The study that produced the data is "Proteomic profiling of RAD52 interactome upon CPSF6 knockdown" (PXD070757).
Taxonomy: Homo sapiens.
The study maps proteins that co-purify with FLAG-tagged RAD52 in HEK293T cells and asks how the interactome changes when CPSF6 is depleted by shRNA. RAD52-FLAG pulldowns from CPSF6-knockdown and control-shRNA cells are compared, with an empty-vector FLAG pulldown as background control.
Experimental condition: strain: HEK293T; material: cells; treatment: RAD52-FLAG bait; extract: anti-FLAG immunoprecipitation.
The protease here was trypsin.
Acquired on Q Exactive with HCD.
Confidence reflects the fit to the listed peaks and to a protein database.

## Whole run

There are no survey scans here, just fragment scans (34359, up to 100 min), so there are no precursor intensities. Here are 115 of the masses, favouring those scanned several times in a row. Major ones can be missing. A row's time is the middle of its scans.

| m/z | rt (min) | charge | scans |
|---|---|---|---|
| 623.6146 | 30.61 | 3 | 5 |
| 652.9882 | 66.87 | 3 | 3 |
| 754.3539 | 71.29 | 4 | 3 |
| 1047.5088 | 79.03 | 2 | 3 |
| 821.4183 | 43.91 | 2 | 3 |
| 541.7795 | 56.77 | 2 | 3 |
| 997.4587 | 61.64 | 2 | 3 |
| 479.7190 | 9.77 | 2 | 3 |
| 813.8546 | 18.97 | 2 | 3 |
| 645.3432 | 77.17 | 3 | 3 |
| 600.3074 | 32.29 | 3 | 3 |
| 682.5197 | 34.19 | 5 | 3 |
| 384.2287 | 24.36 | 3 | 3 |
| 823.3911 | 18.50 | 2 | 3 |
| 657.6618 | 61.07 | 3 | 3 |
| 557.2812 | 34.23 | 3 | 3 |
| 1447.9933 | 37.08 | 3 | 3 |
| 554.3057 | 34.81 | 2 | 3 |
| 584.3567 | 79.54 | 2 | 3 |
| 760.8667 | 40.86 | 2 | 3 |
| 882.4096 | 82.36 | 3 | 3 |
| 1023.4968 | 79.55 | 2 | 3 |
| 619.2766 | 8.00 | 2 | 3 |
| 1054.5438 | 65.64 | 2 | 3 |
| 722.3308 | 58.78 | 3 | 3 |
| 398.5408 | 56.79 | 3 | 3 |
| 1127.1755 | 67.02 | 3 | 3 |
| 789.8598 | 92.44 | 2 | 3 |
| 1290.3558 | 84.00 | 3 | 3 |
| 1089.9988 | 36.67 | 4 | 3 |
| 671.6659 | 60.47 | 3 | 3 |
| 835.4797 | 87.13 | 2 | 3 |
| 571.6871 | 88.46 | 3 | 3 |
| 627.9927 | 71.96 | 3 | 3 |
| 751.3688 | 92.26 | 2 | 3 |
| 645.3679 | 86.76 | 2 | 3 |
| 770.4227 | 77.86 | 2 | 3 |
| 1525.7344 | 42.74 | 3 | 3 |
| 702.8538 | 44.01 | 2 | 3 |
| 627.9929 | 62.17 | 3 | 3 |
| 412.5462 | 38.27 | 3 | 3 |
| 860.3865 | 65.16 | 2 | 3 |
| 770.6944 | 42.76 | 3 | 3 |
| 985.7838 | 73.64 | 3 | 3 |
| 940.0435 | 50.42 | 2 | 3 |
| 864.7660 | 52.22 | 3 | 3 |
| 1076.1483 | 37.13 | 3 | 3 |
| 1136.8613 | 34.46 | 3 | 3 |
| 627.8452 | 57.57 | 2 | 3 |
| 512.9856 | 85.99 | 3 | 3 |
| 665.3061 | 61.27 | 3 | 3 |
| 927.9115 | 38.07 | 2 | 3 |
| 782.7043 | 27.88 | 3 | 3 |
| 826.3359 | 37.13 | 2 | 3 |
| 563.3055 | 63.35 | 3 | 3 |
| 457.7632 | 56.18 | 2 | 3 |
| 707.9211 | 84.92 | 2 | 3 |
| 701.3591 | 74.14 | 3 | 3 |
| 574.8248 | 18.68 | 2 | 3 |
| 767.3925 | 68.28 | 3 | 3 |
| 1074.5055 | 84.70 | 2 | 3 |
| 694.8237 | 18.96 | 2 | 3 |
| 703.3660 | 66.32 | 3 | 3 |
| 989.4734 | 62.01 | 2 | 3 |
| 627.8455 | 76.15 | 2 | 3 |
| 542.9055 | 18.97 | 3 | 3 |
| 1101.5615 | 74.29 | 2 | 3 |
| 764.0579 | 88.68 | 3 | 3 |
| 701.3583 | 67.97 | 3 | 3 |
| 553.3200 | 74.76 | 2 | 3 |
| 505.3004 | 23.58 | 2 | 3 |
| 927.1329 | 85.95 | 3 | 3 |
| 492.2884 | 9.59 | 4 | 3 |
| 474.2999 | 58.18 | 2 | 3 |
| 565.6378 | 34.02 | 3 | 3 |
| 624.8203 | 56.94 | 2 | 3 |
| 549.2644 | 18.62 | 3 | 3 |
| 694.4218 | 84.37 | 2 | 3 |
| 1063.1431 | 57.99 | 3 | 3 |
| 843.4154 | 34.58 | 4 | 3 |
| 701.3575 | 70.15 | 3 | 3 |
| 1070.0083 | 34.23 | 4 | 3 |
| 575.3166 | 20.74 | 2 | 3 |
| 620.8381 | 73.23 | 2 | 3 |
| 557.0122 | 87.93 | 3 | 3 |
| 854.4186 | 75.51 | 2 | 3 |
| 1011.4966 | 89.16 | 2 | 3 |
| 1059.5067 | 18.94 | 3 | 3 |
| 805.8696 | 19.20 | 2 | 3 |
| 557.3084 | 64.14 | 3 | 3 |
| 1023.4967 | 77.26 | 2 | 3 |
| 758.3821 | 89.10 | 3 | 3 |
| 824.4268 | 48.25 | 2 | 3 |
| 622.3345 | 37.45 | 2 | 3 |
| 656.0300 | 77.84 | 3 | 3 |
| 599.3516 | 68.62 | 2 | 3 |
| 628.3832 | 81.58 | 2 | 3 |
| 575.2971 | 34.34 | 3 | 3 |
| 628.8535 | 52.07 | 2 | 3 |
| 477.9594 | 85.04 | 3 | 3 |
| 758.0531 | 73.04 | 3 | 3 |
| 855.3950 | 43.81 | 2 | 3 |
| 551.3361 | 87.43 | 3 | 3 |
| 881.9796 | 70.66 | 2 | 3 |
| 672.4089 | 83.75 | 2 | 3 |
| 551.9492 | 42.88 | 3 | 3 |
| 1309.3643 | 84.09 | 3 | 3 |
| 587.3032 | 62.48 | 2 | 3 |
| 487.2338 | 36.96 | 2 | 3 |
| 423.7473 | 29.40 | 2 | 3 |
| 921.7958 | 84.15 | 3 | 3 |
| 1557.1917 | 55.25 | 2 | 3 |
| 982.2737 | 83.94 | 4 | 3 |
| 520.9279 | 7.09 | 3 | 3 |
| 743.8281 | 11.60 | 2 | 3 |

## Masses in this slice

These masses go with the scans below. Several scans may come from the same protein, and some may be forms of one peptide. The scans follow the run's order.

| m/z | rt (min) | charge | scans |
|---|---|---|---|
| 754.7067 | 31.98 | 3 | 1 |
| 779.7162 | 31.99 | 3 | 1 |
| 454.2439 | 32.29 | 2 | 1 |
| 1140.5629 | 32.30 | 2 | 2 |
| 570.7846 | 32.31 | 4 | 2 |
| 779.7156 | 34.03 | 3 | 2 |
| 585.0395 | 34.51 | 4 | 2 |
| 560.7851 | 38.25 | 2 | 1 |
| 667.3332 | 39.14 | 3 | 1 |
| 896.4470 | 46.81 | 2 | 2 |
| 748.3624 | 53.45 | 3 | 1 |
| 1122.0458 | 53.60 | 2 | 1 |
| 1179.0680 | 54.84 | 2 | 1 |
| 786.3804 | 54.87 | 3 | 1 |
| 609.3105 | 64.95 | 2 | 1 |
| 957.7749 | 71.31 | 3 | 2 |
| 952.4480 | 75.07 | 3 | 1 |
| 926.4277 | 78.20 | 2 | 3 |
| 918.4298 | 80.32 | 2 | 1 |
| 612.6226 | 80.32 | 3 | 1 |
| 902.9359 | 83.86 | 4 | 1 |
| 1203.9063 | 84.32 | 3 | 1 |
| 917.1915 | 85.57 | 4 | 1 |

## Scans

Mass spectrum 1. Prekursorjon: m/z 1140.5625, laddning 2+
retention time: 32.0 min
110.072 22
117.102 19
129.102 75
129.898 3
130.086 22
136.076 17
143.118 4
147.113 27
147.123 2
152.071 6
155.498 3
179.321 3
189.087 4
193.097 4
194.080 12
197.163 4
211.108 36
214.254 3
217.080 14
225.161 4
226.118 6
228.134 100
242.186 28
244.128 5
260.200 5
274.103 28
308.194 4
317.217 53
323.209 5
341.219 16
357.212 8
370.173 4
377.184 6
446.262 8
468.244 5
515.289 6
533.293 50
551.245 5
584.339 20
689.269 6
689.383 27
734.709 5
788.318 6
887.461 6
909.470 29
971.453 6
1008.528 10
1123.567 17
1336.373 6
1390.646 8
Hits:
#1 VQLKDGSYHEDVGYGVSEGLK (confidence 99%)
Protein: DNA repair protein RAD52 homolog (RAD52, P43351)
Interpreted peaks: b2 228.134, y1-H2O 129.102, y3 317.217, y5 533.293, b2-NH3 211.108, y9 909.470, y2-H2O 242.186, int SEG 274.103, y7 689.383, y1 147.113, y1-NH3 130.086, imm H 110.072, b5 584.339, imm Y 136.076, y11 1123.567, b3 341.219, int SE 217.080, y10 1008.528, y4 446.262, int LKD 357.212, int VGYG 377.184, int KD 244.128, b3-H2O 323.209, y2 260.200, int SE-CO 189.087

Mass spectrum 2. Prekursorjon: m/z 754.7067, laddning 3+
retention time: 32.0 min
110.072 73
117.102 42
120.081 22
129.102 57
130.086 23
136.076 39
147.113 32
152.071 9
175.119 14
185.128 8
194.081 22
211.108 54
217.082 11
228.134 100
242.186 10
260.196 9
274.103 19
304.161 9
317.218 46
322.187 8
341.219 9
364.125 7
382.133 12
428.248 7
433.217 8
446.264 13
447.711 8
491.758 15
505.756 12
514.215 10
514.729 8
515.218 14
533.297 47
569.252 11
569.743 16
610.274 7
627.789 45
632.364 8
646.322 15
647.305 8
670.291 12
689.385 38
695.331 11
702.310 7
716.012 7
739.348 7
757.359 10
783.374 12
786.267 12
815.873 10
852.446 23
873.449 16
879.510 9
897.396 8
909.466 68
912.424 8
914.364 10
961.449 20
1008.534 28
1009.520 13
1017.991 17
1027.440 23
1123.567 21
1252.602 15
Against scan 1, the neutral mass is about 18.01 Da lighter. Recurring here: scan 1's y2, y3, y4, y5, y7, y9, y10 and y11.
Hits:
#1 VQLKD[-18.0106]GSYHEDVGYGVSEGLK (confidence 55%)
#2 VQLKDGS[-18.0106]YHEDVGYGVSEGLK (confidence 30%)
The fragments leave the site open.
Protein: DNA repair protein RAD52 homolog (RAD52, P43351)
Interpreted peaks for the first candidate: b2 228.134, imm H 110.072, y9 909.466, y1-H2O 129.102, b2-NH3 211.108, y5 533.297, y3 317.218, b11^2 627.789, imm Y 136.076, y7 689.385, y1 147.113, y10 1008.534, y1-NH3 130.086, y8 852.446, y11 1123.567, y18^2 961.449, int SEG 274.103, y19^2 1017.991, b8 873.449, y12 1252.602, y4 446.264, int HED 382.133, b9^2 505.756, y13^2 695.331, int SE 217.082, b15^2 815.873, y2-H2O 242.186, b3 341.219, y2 260.196, y6 632.364, y17^2 897.396, y4-H2O 428.248, int HED-H2O 364.125

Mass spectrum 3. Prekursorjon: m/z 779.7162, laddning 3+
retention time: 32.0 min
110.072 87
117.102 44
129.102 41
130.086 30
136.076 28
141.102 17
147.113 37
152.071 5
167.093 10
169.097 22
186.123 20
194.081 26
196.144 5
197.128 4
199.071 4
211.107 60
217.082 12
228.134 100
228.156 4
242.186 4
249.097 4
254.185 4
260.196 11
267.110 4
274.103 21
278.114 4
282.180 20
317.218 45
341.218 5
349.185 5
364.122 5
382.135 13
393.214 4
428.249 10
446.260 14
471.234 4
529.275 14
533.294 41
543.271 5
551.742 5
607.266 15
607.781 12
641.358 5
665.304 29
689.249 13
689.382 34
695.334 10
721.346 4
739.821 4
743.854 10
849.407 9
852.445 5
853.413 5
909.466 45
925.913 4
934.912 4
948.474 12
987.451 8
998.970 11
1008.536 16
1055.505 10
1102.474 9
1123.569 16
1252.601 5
Compared with scan 1, the neutral mass is about 57.02 Da heavier. Shared peaks include scan 1's y2, y3, y4, y5, y7, y9, y10 and y11. Shifted by that mass: scan 1's b5 to 641.358.
Hits:
#1 VQLKD[+57.0215]GSYHEDVGYGVSEGLK (confidence 55%)
#2 VQLK[+57.0215]DGSYHEDVGYGVSEGLK (confidence 15%)
The fragments leave the site open.
Protein: DNA repair protein RAD52 homolog (RAD52, P43351), if the peptide is right
Interpreted peaks for the first candidate: b2 228.134, imm H 110.072, b2-NH3 211.107, y3 317.218, y9 909.466, y5 533.294, y1-H2O 129.102, y1 147.113, y7 689.382, y1-NH3 130.086, b11^2 665.304, imm Y 136.076, int SEG 274.103, y10 1008.536, y11 1123.569, y4 446.260, int HED 382.135, b8 948.474, int SE 217.082, y18^2 998.970, y2 260.196, y19^2 1055.505, y4-H2O 428.249, y13^2 695.334, y12 1252.601, int HED-H2O 364.122, y8 852.445, b9^2 543.271, b3 341.218, b5 641.358, b7^2 393.214, int SE-H2O 199.071, int GYG 278.114, y17^2 934.912, int HE 267.110, y2-H2O 242.186, int HE-H2O 249.097, y17-H2O^2 925.913

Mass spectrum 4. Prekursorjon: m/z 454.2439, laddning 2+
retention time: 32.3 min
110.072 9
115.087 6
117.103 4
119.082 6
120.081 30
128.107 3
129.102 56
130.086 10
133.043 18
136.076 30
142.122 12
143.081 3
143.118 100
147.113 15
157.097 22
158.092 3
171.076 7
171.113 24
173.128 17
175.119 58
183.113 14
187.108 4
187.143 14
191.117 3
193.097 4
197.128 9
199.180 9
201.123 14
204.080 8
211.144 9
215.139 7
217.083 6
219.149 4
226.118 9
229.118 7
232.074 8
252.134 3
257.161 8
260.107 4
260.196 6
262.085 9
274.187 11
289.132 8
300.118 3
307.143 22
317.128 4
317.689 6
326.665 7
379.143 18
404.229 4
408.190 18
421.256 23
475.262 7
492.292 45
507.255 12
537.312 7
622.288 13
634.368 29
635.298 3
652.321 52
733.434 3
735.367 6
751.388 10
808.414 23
Hits:
#1 VGVC[+57.0215]AFVR (confidence 99%)
Protein: DNA repair protein RAD52 homolog (RAD52, P43351)
Interpreted peaks: y1 175.119, a2 129.102, y5 652.321, y4 492.292, imm F 120.081, y3 421.256, y7 808.414, b2 157.097, imm C(cam) 133.043, int C[+57.0215]AF 379.143, y2 274.187, y6 751.388, y2-NH3 257.161, y4-NH3 475.262, y5^2 326.665, int GVC[+57.0215] 317.128, y3-NH3 404.229, y5-NH3 635.298, y1-NH3 158.092

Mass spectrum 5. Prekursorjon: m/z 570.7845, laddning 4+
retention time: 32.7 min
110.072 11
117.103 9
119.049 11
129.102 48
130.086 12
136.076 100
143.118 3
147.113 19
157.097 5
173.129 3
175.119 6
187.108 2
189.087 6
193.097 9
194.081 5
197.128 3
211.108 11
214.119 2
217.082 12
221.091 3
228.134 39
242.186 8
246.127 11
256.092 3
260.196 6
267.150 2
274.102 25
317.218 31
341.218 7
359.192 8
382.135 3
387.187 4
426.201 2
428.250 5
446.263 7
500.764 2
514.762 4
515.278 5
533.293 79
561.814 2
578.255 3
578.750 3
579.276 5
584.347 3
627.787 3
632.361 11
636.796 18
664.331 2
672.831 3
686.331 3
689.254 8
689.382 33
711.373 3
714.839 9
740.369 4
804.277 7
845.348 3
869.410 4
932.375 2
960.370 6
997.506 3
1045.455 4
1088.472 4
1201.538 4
Same neutral mass as scan 1, in a different charge state. Shared peaks include that scan's b2, b3, y1, y2, y3, y4, y5 and y7.
Hits:
#1 VQLKDGSYHEDVGYGVSEGLK (confidence 99%)
Protein: DNA repair protein RAD52 homolog (RAD52, P43351)
Interpreted peaks: imm Y 136.076, y5 533.293, y1-H2O 129.102, b2 228.134, y7 689.382, y3 317.218, int SEG 274.102, y1 147.113, b11^2 636.796, int SE 217.082, y1-NH3 130.086, y6 632.361, imm H 110.072, b2-NH3 211.108, b13^2 714.839, int GY-CO 193.097, y2-H2O 242.186, y4 446.263, b3 341.218, y2 260.196, int SE-CO 189.087, y4-H2O 428.250, y5-H2O 515.278, int VG 157.097, b10^2 579.276, int SEGL 387.187, b9^2 514.762, int HED 382.135, int GY 221.091, b12^2 686.331, b11-H2O^2 627.787, int SEG-H2O 256.092, b7-NH3 711.373, int VS 187.108, y5^2 267.150

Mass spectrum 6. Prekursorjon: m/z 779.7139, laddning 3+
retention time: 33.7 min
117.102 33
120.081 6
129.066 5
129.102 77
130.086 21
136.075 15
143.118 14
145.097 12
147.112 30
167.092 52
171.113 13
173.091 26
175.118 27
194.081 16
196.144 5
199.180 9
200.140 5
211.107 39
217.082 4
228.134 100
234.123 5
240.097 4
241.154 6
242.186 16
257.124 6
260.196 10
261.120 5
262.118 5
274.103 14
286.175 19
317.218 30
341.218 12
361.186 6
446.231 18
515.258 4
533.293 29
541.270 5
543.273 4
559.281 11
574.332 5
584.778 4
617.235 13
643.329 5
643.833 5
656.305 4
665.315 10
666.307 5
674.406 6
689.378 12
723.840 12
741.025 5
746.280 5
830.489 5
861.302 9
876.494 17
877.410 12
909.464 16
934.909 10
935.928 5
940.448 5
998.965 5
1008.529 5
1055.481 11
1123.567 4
Compared with scan 1, the neutral mass is about 57.01 Da heavier. The peaks in common include scan 1's y1, y2, y3, y5, y7, y9, y10 and y11.
Hits:
#1 VQLKDGSYH[+57.0215]EDVGYGVSEGLK (confidence 85%)
Protein: DNA repair protein RAD52 homolog (RAD52, P43351)
Interpreted peaks: b2 228.134, y1-H2O 129.102, b2-NH3 211.107, y3 317.218, y1 147.112, y5 533.293, y1-NH3 130.086, b8^2 446.231, y9 909.464, y2-H2O 242.186, imm Y 136.075, int SEG 274.103, int GL-CO 143.118, int GL 171.113, b3 341.218, y16^2 877.410, y13^2 723.840, y7 689.378, b11^2 665.315, y17^2 934.909, y2 260.196, y10 1008.529, y18^2 998.965, y18^3 666.307, a2 200.140, b11-H2O^2 656.305, y11 1123.567, int SE 217.082, b9^2 543.273

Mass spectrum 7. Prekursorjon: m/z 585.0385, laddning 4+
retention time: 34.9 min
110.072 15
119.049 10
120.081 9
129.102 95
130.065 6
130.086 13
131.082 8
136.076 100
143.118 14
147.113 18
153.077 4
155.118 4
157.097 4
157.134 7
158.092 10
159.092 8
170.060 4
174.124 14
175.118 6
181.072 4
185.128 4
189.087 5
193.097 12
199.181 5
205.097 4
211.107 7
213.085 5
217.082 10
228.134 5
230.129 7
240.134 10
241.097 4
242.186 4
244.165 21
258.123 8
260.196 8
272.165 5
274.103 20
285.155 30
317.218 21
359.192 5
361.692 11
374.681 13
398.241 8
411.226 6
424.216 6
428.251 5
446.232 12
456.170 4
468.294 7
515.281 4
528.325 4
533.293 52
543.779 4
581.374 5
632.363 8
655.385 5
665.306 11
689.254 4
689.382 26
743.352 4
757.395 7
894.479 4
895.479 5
The same neutral mass as scan 6, at another charge. A modification may sit on another residue here, which would move the fragments between the two sites. Recurring here: scan 6's b11^2, y1, y2, y3, y5 and y7.
Hits:
#1 [+57.0215]-VQLKDGSYHEDVGYGVSEGLK (confidence 70%)
Protein: DNA repair protein RAD52 homolog (RAD52, P43351), if the peptide is right
Interpreted peaks: imm Y 136.076, a1 129.102, y5 533.293, b2 285.155, y7 689.382, y3 317.218, int SEG 274.103, y1 147.113, imm H 110.072, y1-NH3 130.086, y9-H2O^2 446.232, b11^2 665.306, int SE 217.082, y6 632.363, y2 260.196, b3 398.241, y4-H2O 428.251, int SE-CO 189.087, y2-H2O 242.186, y5-H2O 515.281, b1 157.097, b13^2 743.352

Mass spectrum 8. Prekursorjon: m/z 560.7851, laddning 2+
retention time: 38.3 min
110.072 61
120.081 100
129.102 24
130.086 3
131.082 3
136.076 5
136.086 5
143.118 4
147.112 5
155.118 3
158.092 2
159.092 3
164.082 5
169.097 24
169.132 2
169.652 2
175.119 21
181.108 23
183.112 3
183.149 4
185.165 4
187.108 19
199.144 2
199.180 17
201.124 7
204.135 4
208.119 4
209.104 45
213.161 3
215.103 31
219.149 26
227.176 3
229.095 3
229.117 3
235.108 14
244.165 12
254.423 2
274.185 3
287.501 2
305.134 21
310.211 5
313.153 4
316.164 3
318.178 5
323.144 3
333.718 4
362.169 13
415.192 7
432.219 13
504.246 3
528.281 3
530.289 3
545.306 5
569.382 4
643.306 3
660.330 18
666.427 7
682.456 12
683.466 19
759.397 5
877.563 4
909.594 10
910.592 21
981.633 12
Hits:
#1 VDFVDLNNGK (confidence 99%)
Protein: DNA repair protein RAD52 homolog (RAD52, P43351)
Interpreted peaks: imm F 120.081, b2 215.103, y1-H2O 129.102, a2 187.108, y6 660.330, y4 432.219, b3 362.169, y4-NH3 415.192, y5 545.306, y3 318.178, y7 759.397, y1 147.112, y2 204.135, y6-NH3 643.306, y5-NH3 528.281, y1-NH3 130.086

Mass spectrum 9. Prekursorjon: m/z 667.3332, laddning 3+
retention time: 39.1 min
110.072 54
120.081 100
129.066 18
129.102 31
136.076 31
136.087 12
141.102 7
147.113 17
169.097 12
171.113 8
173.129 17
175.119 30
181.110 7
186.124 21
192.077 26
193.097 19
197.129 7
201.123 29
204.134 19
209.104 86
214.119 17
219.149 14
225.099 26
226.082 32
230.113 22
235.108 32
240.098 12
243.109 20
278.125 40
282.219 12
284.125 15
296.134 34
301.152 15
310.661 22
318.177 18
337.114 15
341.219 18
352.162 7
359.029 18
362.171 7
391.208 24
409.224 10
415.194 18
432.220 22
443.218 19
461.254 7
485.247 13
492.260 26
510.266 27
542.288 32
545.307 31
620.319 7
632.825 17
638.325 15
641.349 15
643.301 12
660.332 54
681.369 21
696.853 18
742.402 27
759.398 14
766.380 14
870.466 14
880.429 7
Compared with scan 8, the neutral mass is about 879.42 Da heavier. The peaks in common include that scan's y1, y2, y3, y4, y5, y6 and y7.
Hits:
#1 AHSITQQNVDFVDLNNGK (confidence 99%)
Protein: DNA repair protein RAD52 homolog (RAD52, P43351)
Interpreted peaks: imm F 120.081, b2 209.104, imm H 110.072, y6 660.332, b3-H2O 278.125, b3 296.134, y5 545.307, y1-H2O 129.102, int SI 201.123, b5 510.266, int HS 225.099, b5-H2O 492.260, b4-H2O 391.208, int TQ 230.113, y4 432.220, b6-H2O^2 310.661, y2-H2O 186.124, int QN 243.109, y2 204.134, y3 318.177, y4-NH3 415.194, int NV 214.119, y1 147.113, int SI-CO 173.129, b6 638.325, y3-NH3 301.152, b7 766.380, y7 759.398, y6-NH3 643.301, b4 409.224, a2 181.110, int VDF 362.171, b6-H2O 620.319, b8 880.429

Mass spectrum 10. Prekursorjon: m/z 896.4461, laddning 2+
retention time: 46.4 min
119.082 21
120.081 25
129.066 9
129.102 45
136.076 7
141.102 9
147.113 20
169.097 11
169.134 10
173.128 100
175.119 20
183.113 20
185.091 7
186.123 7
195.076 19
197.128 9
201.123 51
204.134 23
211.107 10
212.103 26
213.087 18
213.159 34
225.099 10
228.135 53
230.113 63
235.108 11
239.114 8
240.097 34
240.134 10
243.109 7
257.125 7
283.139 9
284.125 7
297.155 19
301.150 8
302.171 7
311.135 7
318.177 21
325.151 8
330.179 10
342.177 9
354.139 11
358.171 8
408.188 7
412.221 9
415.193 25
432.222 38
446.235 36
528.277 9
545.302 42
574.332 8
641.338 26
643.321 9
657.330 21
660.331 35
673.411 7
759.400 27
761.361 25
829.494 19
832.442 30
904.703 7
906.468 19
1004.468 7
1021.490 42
Relative to scan 9, this peptide measures about 208.10 Da lighter. The peaks in common include that scan's y1, y2, y3, y4, y5, y6 and y7. Moved by the same mass: that scan's b4 to 201.123 (b2 here), b5 to 302.171 (b3 here).
Hits:
#1 SITQQNVDFVDLNNGK (confidence 99%)
Protein: DNA repair protein RAD52 homolog (RAD52, P43351)
Interpreted peaks: a2 173.128, int TQ 230.113, int LN 228.135, b2 201.123, y1-H2O 129.102, y9 1021.490, y5 545.302, y4 432.222, y6 660.331, y7 759.400, int TQ-H2O 212.103, y4-NH3 415.193, imm F 120.081, y2 204.134, y3 318.177, b2-H2O 183.113, y1 147.113, y8 906.468, b4-H2O 412.221, int QNV 342.177, y5-NH3 528.277, y3-NH3 301.150, int TQQ 358.171, y9-NH3 1004.468, b3 302.171, y2-H2O 186.123, int QN 243.109, int QQ 257.125

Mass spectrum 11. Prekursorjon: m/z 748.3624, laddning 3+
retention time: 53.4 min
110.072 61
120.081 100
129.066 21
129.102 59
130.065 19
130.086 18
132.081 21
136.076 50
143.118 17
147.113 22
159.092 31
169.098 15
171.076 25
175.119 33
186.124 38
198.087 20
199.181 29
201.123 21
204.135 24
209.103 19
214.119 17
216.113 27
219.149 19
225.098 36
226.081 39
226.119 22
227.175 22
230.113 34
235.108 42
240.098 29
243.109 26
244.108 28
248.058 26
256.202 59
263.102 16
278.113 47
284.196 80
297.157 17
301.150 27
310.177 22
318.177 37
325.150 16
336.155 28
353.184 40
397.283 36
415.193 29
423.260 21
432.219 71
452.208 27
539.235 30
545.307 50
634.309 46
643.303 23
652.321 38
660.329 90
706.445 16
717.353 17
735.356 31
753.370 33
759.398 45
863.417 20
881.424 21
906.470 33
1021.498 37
Compared with scan 9, the neutral mass is about 243.09 Da heavier. The peaks in common include scan 9's y1, y2, y3, y4, y5, y6 and y7. Moved by the same mass: scan 9's b3 to 539.235 (b5 here), b4 to 652.321 (b6 here), b5 to 753.370 (b7 here), b6 to 881.424 (b8 here).
Hits:
#1 GWAHSITQQNVDFVDLNNGK (confidence 99%)
Protein: DNA repair protein RAD52 homolog (RAD52, P43351)
Interpreted peaks: imm F 120.081, y6 660.329, y4 432.219, imm H 110.072, y1-H2O 129.102, y5 545.307, b6-H2O 634.309, y7 759.398, int DF-CO 235.108, y2-H2O 186.124, b6 652.321, y3 318.177, y9 1021.498, int HS 225.098, int TQ 230.113, b7 753.370, y8 906.470, imm W 159.092, b7-H2O 735.356, b5 539.235, y4-NH3 415.193, b2 244.108, y3-NH3 301.150, b4 452.208, a2 216.113, int QN 243.109, y2 204.135, y6-NH3 643.303, y1 147.113, int SI 201.123, b8 881.424, b8-H2O 863.417, int AH 209.103, y1-NH3 130.086, int NV 214.119, int DF 263.102

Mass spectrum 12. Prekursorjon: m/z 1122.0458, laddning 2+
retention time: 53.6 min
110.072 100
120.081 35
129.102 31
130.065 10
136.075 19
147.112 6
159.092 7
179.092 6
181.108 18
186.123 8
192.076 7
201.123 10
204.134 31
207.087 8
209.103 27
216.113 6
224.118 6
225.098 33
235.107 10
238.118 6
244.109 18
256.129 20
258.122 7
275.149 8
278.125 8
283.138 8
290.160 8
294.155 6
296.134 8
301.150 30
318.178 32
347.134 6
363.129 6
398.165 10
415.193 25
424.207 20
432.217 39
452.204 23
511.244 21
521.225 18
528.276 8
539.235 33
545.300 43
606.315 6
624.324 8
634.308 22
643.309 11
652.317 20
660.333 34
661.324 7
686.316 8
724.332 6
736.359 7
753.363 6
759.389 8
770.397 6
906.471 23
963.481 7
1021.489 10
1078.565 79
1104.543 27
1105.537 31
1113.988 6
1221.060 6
The same neutral mass as scan 11, in a different charge state and at about the same time. The peaks in common include that scan's y2, y3, y4, y5, y6, y7, y8 and y9.
Hits:
#1 GWAHSITQQNVDFVDLNNGK (confidence 99%)
Protein: DNA repair protein RAD52 homolog (RAD52, P43351)
Interpreted peaks: imm H 110.072, y5 545.300, y4 432.217, imm F 120.081, y6 660.333, int HS 225.098, b5 539.235, y3 318.178, y2 204.134, y1-H2O 129.102, b10-H2O 1105.537, y3-NH3 301.150, int AH 209.103, y4-NH3 415.193, b4 452.204, y8 906.471, b6-H2O 634.308, a5 511.244, b6 652.317, a4 424.207, b5-H2O 521.225, int AH-CO 181.108, b2 244.109, y6-NH3 643.309, y9 1021.489, int SI 201.123, y2-H2O 186.123, int AHS-H2O 278.125, int AHS 296.134, y7 759.389, y5-NH3 528.276, int HS-H2O 207.087, a6 624.324, imm W 159.092, int WA 258.122, b7 753.363, a2 216.113, y1 147.112

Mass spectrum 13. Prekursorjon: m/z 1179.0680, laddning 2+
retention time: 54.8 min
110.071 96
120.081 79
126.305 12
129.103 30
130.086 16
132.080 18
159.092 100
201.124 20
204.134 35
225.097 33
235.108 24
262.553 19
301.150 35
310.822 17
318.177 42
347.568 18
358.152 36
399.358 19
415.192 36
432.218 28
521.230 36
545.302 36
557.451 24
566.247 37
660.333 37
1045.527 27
Relative to scan 12, the neutral mass is about 114.04 Da heavier. Recurring here: scan 12's y2, y3, y4, y5 and y6. Shifted by that mass: that scan's b2 to 358.152 (b3 here), b4 to 566.247 (b5 here).
Hits:
#1 NGWAHSITQQNVDFVDLNNGK (confidence 90%)
Protein: DNA repair protein RAD52 homolog (RAD52, P43351)
Interpreted peaks: imm W 159.092, imm H 110.071, imm F 120.081, y3 318.177, y6 660.333, b5 566.247, y4-NH3 415.192, b3 358.152, y5 545.302, y2 204.134, y3-NH3 301.150, int HS 225.097, y1-H2O 129.103, y4 432.218, int SI 201.124, y1-NH3 130.086

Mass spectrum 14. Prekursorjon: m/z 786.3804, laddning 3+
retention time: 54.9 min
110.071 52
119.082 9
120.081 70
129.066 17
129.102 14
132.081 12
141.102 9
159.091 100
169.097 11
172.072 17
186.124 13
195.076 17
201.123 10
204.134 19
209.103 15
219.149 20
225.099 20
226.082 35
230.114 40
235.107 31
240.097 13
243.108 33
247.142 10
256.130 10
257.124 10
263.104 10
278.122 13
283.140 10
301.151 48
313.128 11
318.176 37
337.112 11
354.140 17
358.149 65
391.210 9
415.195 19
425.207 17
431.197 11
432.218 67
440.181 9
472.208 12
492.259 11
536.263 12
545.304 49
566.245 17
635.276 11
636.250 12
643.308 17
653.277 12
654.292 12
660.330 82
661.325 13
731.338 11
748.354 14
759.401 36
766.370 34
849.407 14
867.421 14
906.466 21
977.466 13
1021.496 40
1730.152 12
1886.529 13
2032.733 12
The same neutral mass as scan 13, in a different charge state and at about the same time. Recurring here: scan 13's b3, b5, y2, y3, y4, y5 and y6.
Hits:
#1 NGWAHSITQQNVDFVDLNNGK (confidence 99%)
Protein: DNA repair protein RAD52 homolog (RAD52, P43351)
Interpreted peaks: imm W 159.091, y6 660.330, imm F 120.081, y4 432.218, b3 358.149, imm H 110.071, y5 545.304, y3-NH3 301.151, int TQ 230.114, y9 1021.496, y3 318.176, y7 759.401, b7 766.370, int QN 243.108, int DF-CO 235.107, y8 906.466, int HS 225.099, int FV-CO 219.149, y4-NH3 415.195, y2 204.134, b8-H2O^2 425.207, y6-NH3 643.308, b5 566.245, b2 172.072, int AH 209.103, b8 867.421, y1-H2O 129.102, b15^2 849.407, b7-H2O 748.354, b9-H2O 977.466, y2-H2O 186.124, b6-NH3 636.250, b6 653.277, b6-H2O 635.276, int DF 263.104, int QQ 257.124, int FV 247.142, int SI 201.123

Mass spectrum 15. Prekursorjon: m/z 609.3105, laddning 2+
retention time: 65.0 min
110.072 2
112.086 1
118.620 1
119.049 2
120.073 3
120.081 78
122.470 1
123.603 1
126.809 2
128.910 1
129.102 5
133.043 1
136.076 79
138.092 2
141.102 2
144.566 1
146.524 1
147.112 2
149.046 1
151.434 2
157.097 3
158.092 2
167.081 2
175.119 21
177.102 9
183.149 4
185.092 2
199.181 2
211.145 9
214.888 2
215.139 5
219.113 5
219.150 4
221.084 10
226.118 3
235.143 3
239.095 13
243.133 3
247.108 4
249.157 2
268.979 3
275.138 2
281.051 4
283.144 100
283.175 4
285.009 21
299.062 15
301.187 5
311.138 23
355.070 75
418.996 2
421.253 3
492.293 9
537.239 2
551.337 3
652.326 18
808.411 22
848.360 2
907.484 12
Compared with scan 4, this peptide measures about 310.13 Da heavier. Recurring here: scan 4's y1, y3, y4, y5 and y7.
Hits:
#1 FYVGVC[+57.0215]AFVR (confidence 99%)
Protein: DNA repair protein RAD52 homolog (RAD52, P43351)
Interpreted peaks: a2 283.144, imm Y 136.076, imm F 120.081, b2 311.138, y7 808.411, y1 175.119, y5 652.326, y8 907.484, y4 492.293, int VG-CO 129.102, int AF 219.113, y3 421.253, int VG 157.097, y1-NH3 158.092, imm C(cam) 133.043, imm R-NH3 112.086

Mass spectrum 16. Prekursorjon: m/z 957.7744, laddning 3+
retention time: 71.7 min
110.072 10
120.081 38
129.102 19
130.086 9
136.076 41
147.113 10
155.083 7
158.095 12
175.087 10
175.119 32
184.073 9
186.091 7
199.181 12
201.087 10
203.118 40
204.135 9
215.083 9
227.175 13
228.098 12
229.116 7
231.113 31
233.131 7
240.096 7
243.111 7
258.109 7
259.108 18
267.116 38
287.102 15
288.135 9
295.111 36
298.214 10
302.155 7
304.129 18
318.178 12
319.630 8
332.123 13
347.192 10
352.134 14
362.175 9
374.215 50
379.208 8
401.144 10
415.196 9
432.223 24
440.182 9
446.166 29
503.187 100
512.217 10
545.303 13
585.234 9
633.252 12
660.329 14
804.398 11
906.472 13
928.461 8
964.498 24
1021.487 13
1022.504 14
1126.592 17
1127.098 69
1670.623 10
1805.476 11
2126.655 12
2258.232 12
Compared with scan 13, the neutral mass is about 514.18 Da heavier. Shared peaks include scan 13's y2, y3, y4, y5 and y6.
Hits:
#1 M[+15.9949]FGYNGWAHSITQQNVDFVDLNNGK (confidence 90%)
Protein: DNA repair protein RAD52 homolog (RAD52, P43351)
Interpreted peaks: imm Y 136.076, imm F 120.081, a2 267.116, b2 295.111, b2-CH4SO 231.113, y4 432.223, y1-H2O 129.102, y6 660.329, b3 352.134, y5 545.303, y8 906.472, y9 1021.487, y3 318.178, y1 147.113, imm H 110.072, b3-CH4SO 288.135, y4-NH3 415.196, y1-NH3 130.086, int VDF 362.175, y2 204.135

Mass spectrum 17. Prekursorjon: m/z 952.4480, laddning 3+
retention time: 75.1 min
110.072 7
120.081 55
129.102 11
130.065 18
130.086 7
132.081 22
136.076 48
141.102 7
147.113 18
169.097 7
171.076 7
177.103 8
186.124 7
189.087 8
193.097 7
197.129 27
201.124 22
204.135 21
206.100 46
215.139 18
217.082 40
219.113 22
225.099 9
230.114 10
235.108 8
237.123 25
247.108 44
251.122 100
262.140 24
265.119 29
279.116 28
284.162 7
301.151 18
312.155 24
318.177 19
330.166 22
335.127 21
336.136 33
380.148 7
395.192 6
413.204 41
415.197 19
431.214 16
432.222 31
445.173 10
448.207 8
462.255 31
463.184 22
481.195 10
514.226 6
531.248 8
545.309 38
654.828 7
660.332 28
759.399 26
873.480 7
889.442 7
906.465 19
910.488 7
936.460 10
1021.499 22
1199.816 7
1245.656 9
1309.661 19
Compared with scan 16, this peptide measures about 15.98 Da lighter. Shared peaks include scan 16's y1, y2, y3, y4, y5, y6, y8 and y9.
Hits:
#1 MFGYNGWAHSITQQNVDFVDLNNGK (confidence 90%)
Protein: DNA repair protein RAD52 homolog (RAD52, P43351)
Interpreted peaks: a2 251.122, imm F 120.081, imm Y 136.076, y5 545.309, b3 336.136, y4 432.222, y6 660.332, b2 279.116, int IT-H2O 197.129, y7 759.399, y9 1021.499, int SI 201.124, y2 204.135, y3 318.177, y8 906.465, y4-NH3 415.197, int IT 215.139, y1 147.113, y3-NH3 301.151, y1-H2O 129.102, b4-H2O 481.195, int TQ 230.114, int HS 225.099, imm H 110.072, y8-NH3 889.442, y1-NH3 130.086, y2-H2O 186.124

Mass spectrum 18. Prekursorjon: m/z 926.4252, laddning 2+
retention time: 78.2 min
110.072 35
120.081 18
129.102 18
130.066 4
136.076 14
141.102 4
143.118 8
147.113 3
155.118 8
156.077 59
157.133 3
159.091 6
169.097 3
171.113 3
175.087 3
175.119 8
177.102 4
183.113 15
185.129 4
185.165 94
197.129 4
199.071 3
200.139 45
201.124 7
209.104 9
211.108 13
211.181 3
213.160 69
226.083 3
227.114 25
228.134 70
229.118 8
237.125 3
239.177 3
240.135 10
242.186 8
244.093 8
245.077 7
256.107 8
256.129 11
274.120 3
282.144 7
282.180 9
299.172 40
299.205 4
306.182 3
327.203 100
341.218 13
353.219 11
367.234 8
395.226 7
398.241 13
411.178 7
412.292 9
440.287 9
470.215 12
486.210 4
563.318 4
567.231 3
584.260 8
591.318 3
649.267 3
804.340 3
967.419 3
Hits:
#1 VINLANEM[+15.9949]FGYNGWAH (confidence 99%)
Protein: DNA repair protein RAD52 homolog (RAD52, P43351)
Interpreted peaks: b3 327.203, a2 185.165, int IN 228.134, b2 213.160, y1 156.077, int IN-CO 200.139, int NLA 299.172, imm H 110.072, y2 227.114, imm F 120.081, imm Y 136.076, int INL 341.218, y4 470.215, y2-H2O 209.104, b4 440.287, a4 412.292, int NE 244.093, y5 584.260, imm W 159.091, int LA 185.129, a3 299.205, y7 804.340, int LA-CO 157.133, int NE-H2O 226.083, y5-NH3 567.231

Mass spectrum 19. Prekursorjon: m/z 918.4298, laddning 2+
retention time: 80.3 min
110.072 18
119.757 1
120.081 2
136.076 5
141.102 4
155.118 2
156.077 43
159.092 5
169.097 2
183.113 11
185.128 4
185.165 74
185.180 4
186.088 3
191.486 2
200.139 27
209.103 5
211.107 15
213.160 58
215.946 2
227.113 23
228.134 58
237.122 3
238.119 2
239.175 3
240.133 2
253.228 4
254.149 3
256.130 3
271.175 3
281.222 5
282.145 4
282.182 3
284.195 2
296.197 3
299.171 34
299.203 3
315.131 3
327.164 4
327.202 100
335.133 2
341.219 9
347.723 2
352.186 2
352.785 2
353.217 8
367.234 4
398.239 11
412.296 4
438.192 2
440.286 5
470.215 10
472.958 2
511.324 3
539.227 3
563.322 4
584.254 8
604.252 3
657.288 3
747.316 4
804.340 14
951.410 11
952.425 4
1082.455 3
Relative to scan 18, this peptide measures about 15.99 Da lighter. Recurring here: that scan's b2, b3, b4, y1, y2, y4, y5 and y7.
Hits:
#1 VINLANEMFGYNGWAH (confidence 99%)
Protein: DNA repair protein RAD52 homolog (RAD52, P43351)
Interpreted peaks: b3 327.202, a2 185.165, int IN 228.134, b2 213.160, y1 156.077, int NLA 299.171, int IN-CO 200.139, y2 227.113, imm H 110.072, y7 804.340, y8 951.410, y4 470.215, int INL 341.219, y5 584.254, imm W 159.092, b4 440.286, imm Y 136.076, y2-H2O 209.103, y6 747.316, int LA 185.128, int ANE 315.131, int AN 186.088, y9 1082.455, b5 511.324, int GYN 335.133, imm F 120.081

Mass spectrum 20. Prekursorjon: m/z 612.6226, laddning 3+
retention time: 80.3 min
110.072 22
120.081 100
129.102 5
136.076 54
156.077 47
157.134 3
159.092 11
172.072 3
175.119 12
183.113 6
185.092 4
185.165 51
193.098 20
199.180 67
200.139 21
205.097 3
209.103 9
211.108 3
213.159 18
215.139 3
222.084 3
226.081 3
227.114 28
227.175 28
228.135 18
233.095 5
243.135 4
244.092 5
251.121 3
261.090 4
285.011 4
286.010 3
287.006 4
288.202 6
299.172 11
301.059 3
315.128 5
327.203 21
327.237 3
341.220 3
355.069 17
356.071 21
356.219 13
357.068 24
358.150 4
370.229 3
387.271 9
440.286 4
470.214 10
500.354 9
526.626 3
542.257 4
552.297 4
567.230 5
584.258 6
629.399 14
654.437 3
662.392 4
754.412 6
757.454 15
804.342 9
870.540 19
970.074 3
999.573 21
The same neutral mass as scan 19, at another charge and at about the same time. The peaks in common include that scan's b2, b3, b4, y1, y2, y4, y5 and y7.
Hits:
#1 VINLANEMFGYNGWAH (confidence 99%)
Protein: DNA repair protein RAD52 homolog (RAD52, P43351)
Interpreted peaks: imm F 120.081, imm Y 136.076, a2 185.165, y1 156.077, y2 227.114, imm H 110.072, int IN-CO 200.139, b3 327.203, int IN 228.135, b2 213.159, int NLA 299.172, imm W 159.092, y4 470.214, y7 804.342, y2-H2O 209.103, y5 584.258, b7 754.412, y5-NH3 567.230, int ANE 315.128, int EM-CO 233.095, int NE 244.092, int EM 261.090, b4 440.286, int NGW 358.150, int FG 205.097, int NE-H2O 226.081, int INL 341.220, int NG 172.072

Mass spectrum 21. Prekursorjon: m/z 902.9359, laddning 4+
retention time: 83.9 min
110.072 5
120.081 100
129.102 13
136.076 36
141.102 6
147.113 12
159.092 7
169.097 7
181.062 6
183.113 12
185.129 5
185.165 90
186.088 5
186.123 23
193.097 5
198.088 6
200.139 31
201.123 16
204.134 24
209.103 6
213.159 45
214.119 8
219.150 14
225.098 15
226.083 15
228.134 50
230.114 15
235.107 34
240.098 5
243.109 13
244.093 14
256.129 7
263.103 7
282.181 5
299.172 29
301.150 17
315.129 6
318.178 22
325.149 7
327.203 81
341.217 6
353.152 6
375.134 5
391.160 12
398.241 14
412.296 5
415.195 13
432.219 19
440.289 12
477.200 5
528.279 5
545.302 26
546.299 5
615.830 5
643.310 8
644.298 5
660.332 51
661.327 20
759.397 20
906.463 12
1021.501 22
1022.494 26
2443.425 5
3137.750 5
Compared with scan 17, this peptide measures about 753.39 Da heavier. The peaks in common include that scan's y2, y3, y4, y5, y6, y7, y8 and y9.
Hits:
#1 VINLANEMFGYNGWAHSITQQNVDFVDLNNGK (confidence 90%)
Protein: DNA repair protein RAD52 homolog (RAD52, P43351)
Interpreted peaks: imm F 120.081, a2 185.165, b3 327.203, y6 660.332, int IN 228.134, b2 213.159, imm Y 136.076, int DF-CO 235.107, int IN-CO 200.139, int NLA 299.172, y5 545.302, y2 204.134, y2-H2O 186.123, y9 1021.501, y3 318.178, y7 759.397, y4 432.219, y3-NH3 301.150, int SI 201.123, int NE-H2O 226.083, int TQ 230.114, int HS 225.098, int NE 244.093, y4-NH3 415.195, y1-H2O 129.102, int QN 243.109, int SI-H2O 183.113, y1 147.113, b4 440.289, y8 906.463, int NV 214.119, y6-NH3 643.310, int DF 263.103, imm W 159.092, int INL 341.217, int ANE 315.129, int AH 209.103, y5-NH3 528.279, int NEM 375.134, int AN 186.088, int DFVD 477.200, int LA 185.129, imm H 110.072

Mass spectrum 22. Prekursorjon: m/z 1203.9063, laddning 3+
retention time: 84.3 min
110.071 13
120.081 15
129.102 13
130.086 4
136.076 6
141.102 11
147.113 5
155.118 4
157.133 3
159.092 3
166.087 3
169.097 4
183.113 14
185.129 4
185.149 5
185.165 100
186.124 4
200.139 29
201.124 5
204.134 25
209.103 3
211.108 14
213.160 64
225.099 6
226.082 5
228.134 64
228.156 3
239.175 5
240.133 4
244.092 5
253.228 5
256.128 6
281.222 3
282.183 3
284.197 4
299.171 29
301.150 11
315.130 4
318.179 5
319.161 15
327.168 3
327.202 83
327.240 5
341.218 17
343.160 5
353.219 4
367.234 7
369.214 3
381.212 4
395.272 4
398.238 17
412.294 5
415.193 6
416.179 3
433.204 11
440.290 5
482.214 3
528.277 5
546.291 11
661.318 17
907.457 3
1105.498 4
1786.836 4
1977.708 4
Relative to scan 21, the neutral mass is about 0.98 Da heavier. The peaks in common include scan 21's b2, b3, b4, y1 and y2. Moved by the same mass: that scan's y3 to 319.161, y4 to 433.204, y5 to 546.291, y6 to 661.318, y8 to 907.457.
Hits:
#1 VINLANEMFGYNGWAHSITQQNVDFVDLNN[+0.9840]GK (confidence 85%)
#2 VINLANEMFGYNGWAHSITQQNVDFVDLN[+0.9840]NGK (confidence 5%)
The fragments leave the site open.
Protein: DNA repair protein RAD52 homolog (RAD52, P43351)
Interpreted peaks for the first candidate: a2 185.165, b3 327.202, int IN 228.134, b2 213.160, int IN-CO 200.139, int NLA 299.171, y2 204.134, int INL 341.218, y6 661.318, imm F 120.081, y3 319.161, int SI-H2O 183.113, imm H 110.071, y1-H2O 129.102, y4 433.204, y3-H2O 301.150, y5 546.291, imm Y 136.076, int HS 225.099, y4-H2O 415.193, b4 440.290, int SI 201.124, y1 147.113, a4 412.294, int NE-H2O 226.082, int NE 244.092, int DLN 343.160, y2-H2O 186.124, y1-NH3 130.086, int LA 185.129, int ANE 315.130, int LA-CO 157.133, y4-NH3 416.179, y8 907.457, int AH 209.103, imm W 159.092, int WAHS 482.214

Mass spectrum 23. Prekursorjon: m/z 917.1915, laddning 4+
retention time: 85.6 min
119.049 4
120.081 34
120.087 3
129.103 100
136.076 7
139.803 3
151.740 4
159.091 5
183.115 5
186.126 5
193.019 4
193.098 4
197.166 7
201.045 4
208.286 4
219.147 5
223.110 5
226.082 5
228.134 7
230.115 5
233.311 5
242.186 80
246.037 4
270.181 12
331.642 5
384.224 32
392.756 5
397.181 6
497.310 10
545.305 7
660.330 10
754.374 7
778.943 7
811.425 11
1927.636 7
Hits:
#1 [+57.0215]-VINLANEMFGYNGWAHSITQQNVDFVDLNNGK (confidence 40%)
Protein: DNA repair protein RAD52 homolog (RAD52, P43351), if the peptide is right
Interpreted peaks: a1 129.103, a2 242.186, imm F 120.081, b3 384.224, b2 270.181, b7 811.425, y6 660.330, b4 497.310, imm Y 136.076, int IN 228.134, y5 545.305, int TQ 230.115, imm W 159.091

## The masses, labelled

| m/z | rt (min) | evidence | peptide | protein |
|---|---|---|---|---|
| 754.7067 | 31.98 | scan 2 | VQLKD[-18.0106]GSYHEDVGYGVSEGLK (site uncertain) | RAD52 |
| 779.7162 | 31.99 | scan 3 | VQLKD[+57.0215]GSYHEDVGYGVSEGLK (uncertain) | RAD52, if the peptide is right |
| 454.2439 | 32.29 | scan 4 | VGVC[+57.0215]AFVR | RAD52 |
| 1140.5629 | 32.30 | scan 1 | VQLKDGSYHEDVGYGVSEGLK | RAD52 |
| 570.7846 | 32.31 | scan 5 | VQLKDGSYHEDVGYGVSEGLK | RAD52 |
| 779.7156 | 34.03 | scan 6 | VQLKDGSYH[+57.0215]EDVGYGVSEGLK | RAD52 |
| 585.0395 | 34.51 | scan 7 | [+57.0215]-VQLKDGSYHEDVGYGVSEGLK (uncertain) | RAD52, if the peptide is right |
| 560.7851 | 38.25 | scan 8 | VDFVDLNNGK | RAD52 |
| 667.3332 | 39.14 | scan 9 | AHSITQQNVDFVDLNNGK | RAD52 |
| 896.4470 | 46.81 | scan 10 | SITQQNVDFVDLNNGK | RAD52 |
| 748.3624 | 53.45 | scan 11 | GWAHSITQQNVDFVDLNNGK | RAD52 |
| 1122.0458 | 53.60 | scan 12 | GWAHSITQQNVDFVDLNNGK | RAD52 |
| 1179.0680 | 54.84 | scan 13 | NGWAHSITQQNVDFVDLNNGK | RAD52 |
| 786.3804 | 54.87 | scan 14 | NGWAHSITQQNVDFVDLNNGK | RAD52 |
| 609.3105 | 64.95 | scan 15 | FYVGVC[+57.0215]AFVR | RAD52 |
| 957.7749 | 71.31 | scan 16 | M[+15.9949]FGYNGWAHSITQQNVDFVDLNNGK | RAD52 |
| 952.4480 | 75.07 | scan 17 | MFGYNGWAHSITQQNVDFVDLNNGK | RAD52 |
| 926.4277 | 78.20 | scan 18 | VINLANEM[+15.9949]FGYNGWAH | RAD52 |
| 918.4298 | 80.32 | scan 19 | VINLANEMFGYNGWAH | RAD52 |
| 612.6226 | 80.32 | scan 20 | VINLANEMFGYNGWAH | RAD52 |
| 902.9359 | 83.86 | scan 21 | VINLANEMFGYNGWAHSITQQNVDFVDLNNGK | RAD52 |
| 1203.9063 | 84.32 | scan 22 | VINLANEMFGYNGWAHSITQQNVDFVDLNN[+0.9840]GK (site uncertain) | RAD52 |
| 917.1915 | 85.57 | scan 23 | [+57.0215]-VINLANEMFGYNGWAHSITQQNVDFVDLNNGK (only a guess) | RAD52, if the peptide is right |

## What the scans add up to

- Scans 1, 2, 4, 5, 6, 8, 9, 10, 11, 12, 13, 14, 15, 16, 17, 18, 19, 20, 21 and 22: 11 peptides of DNA repair protein RAD52 homolog (RAD52, P43351). These scans cover residues 71-133 of its 418 residues. Scans 3, 7 and 23 may belong here too.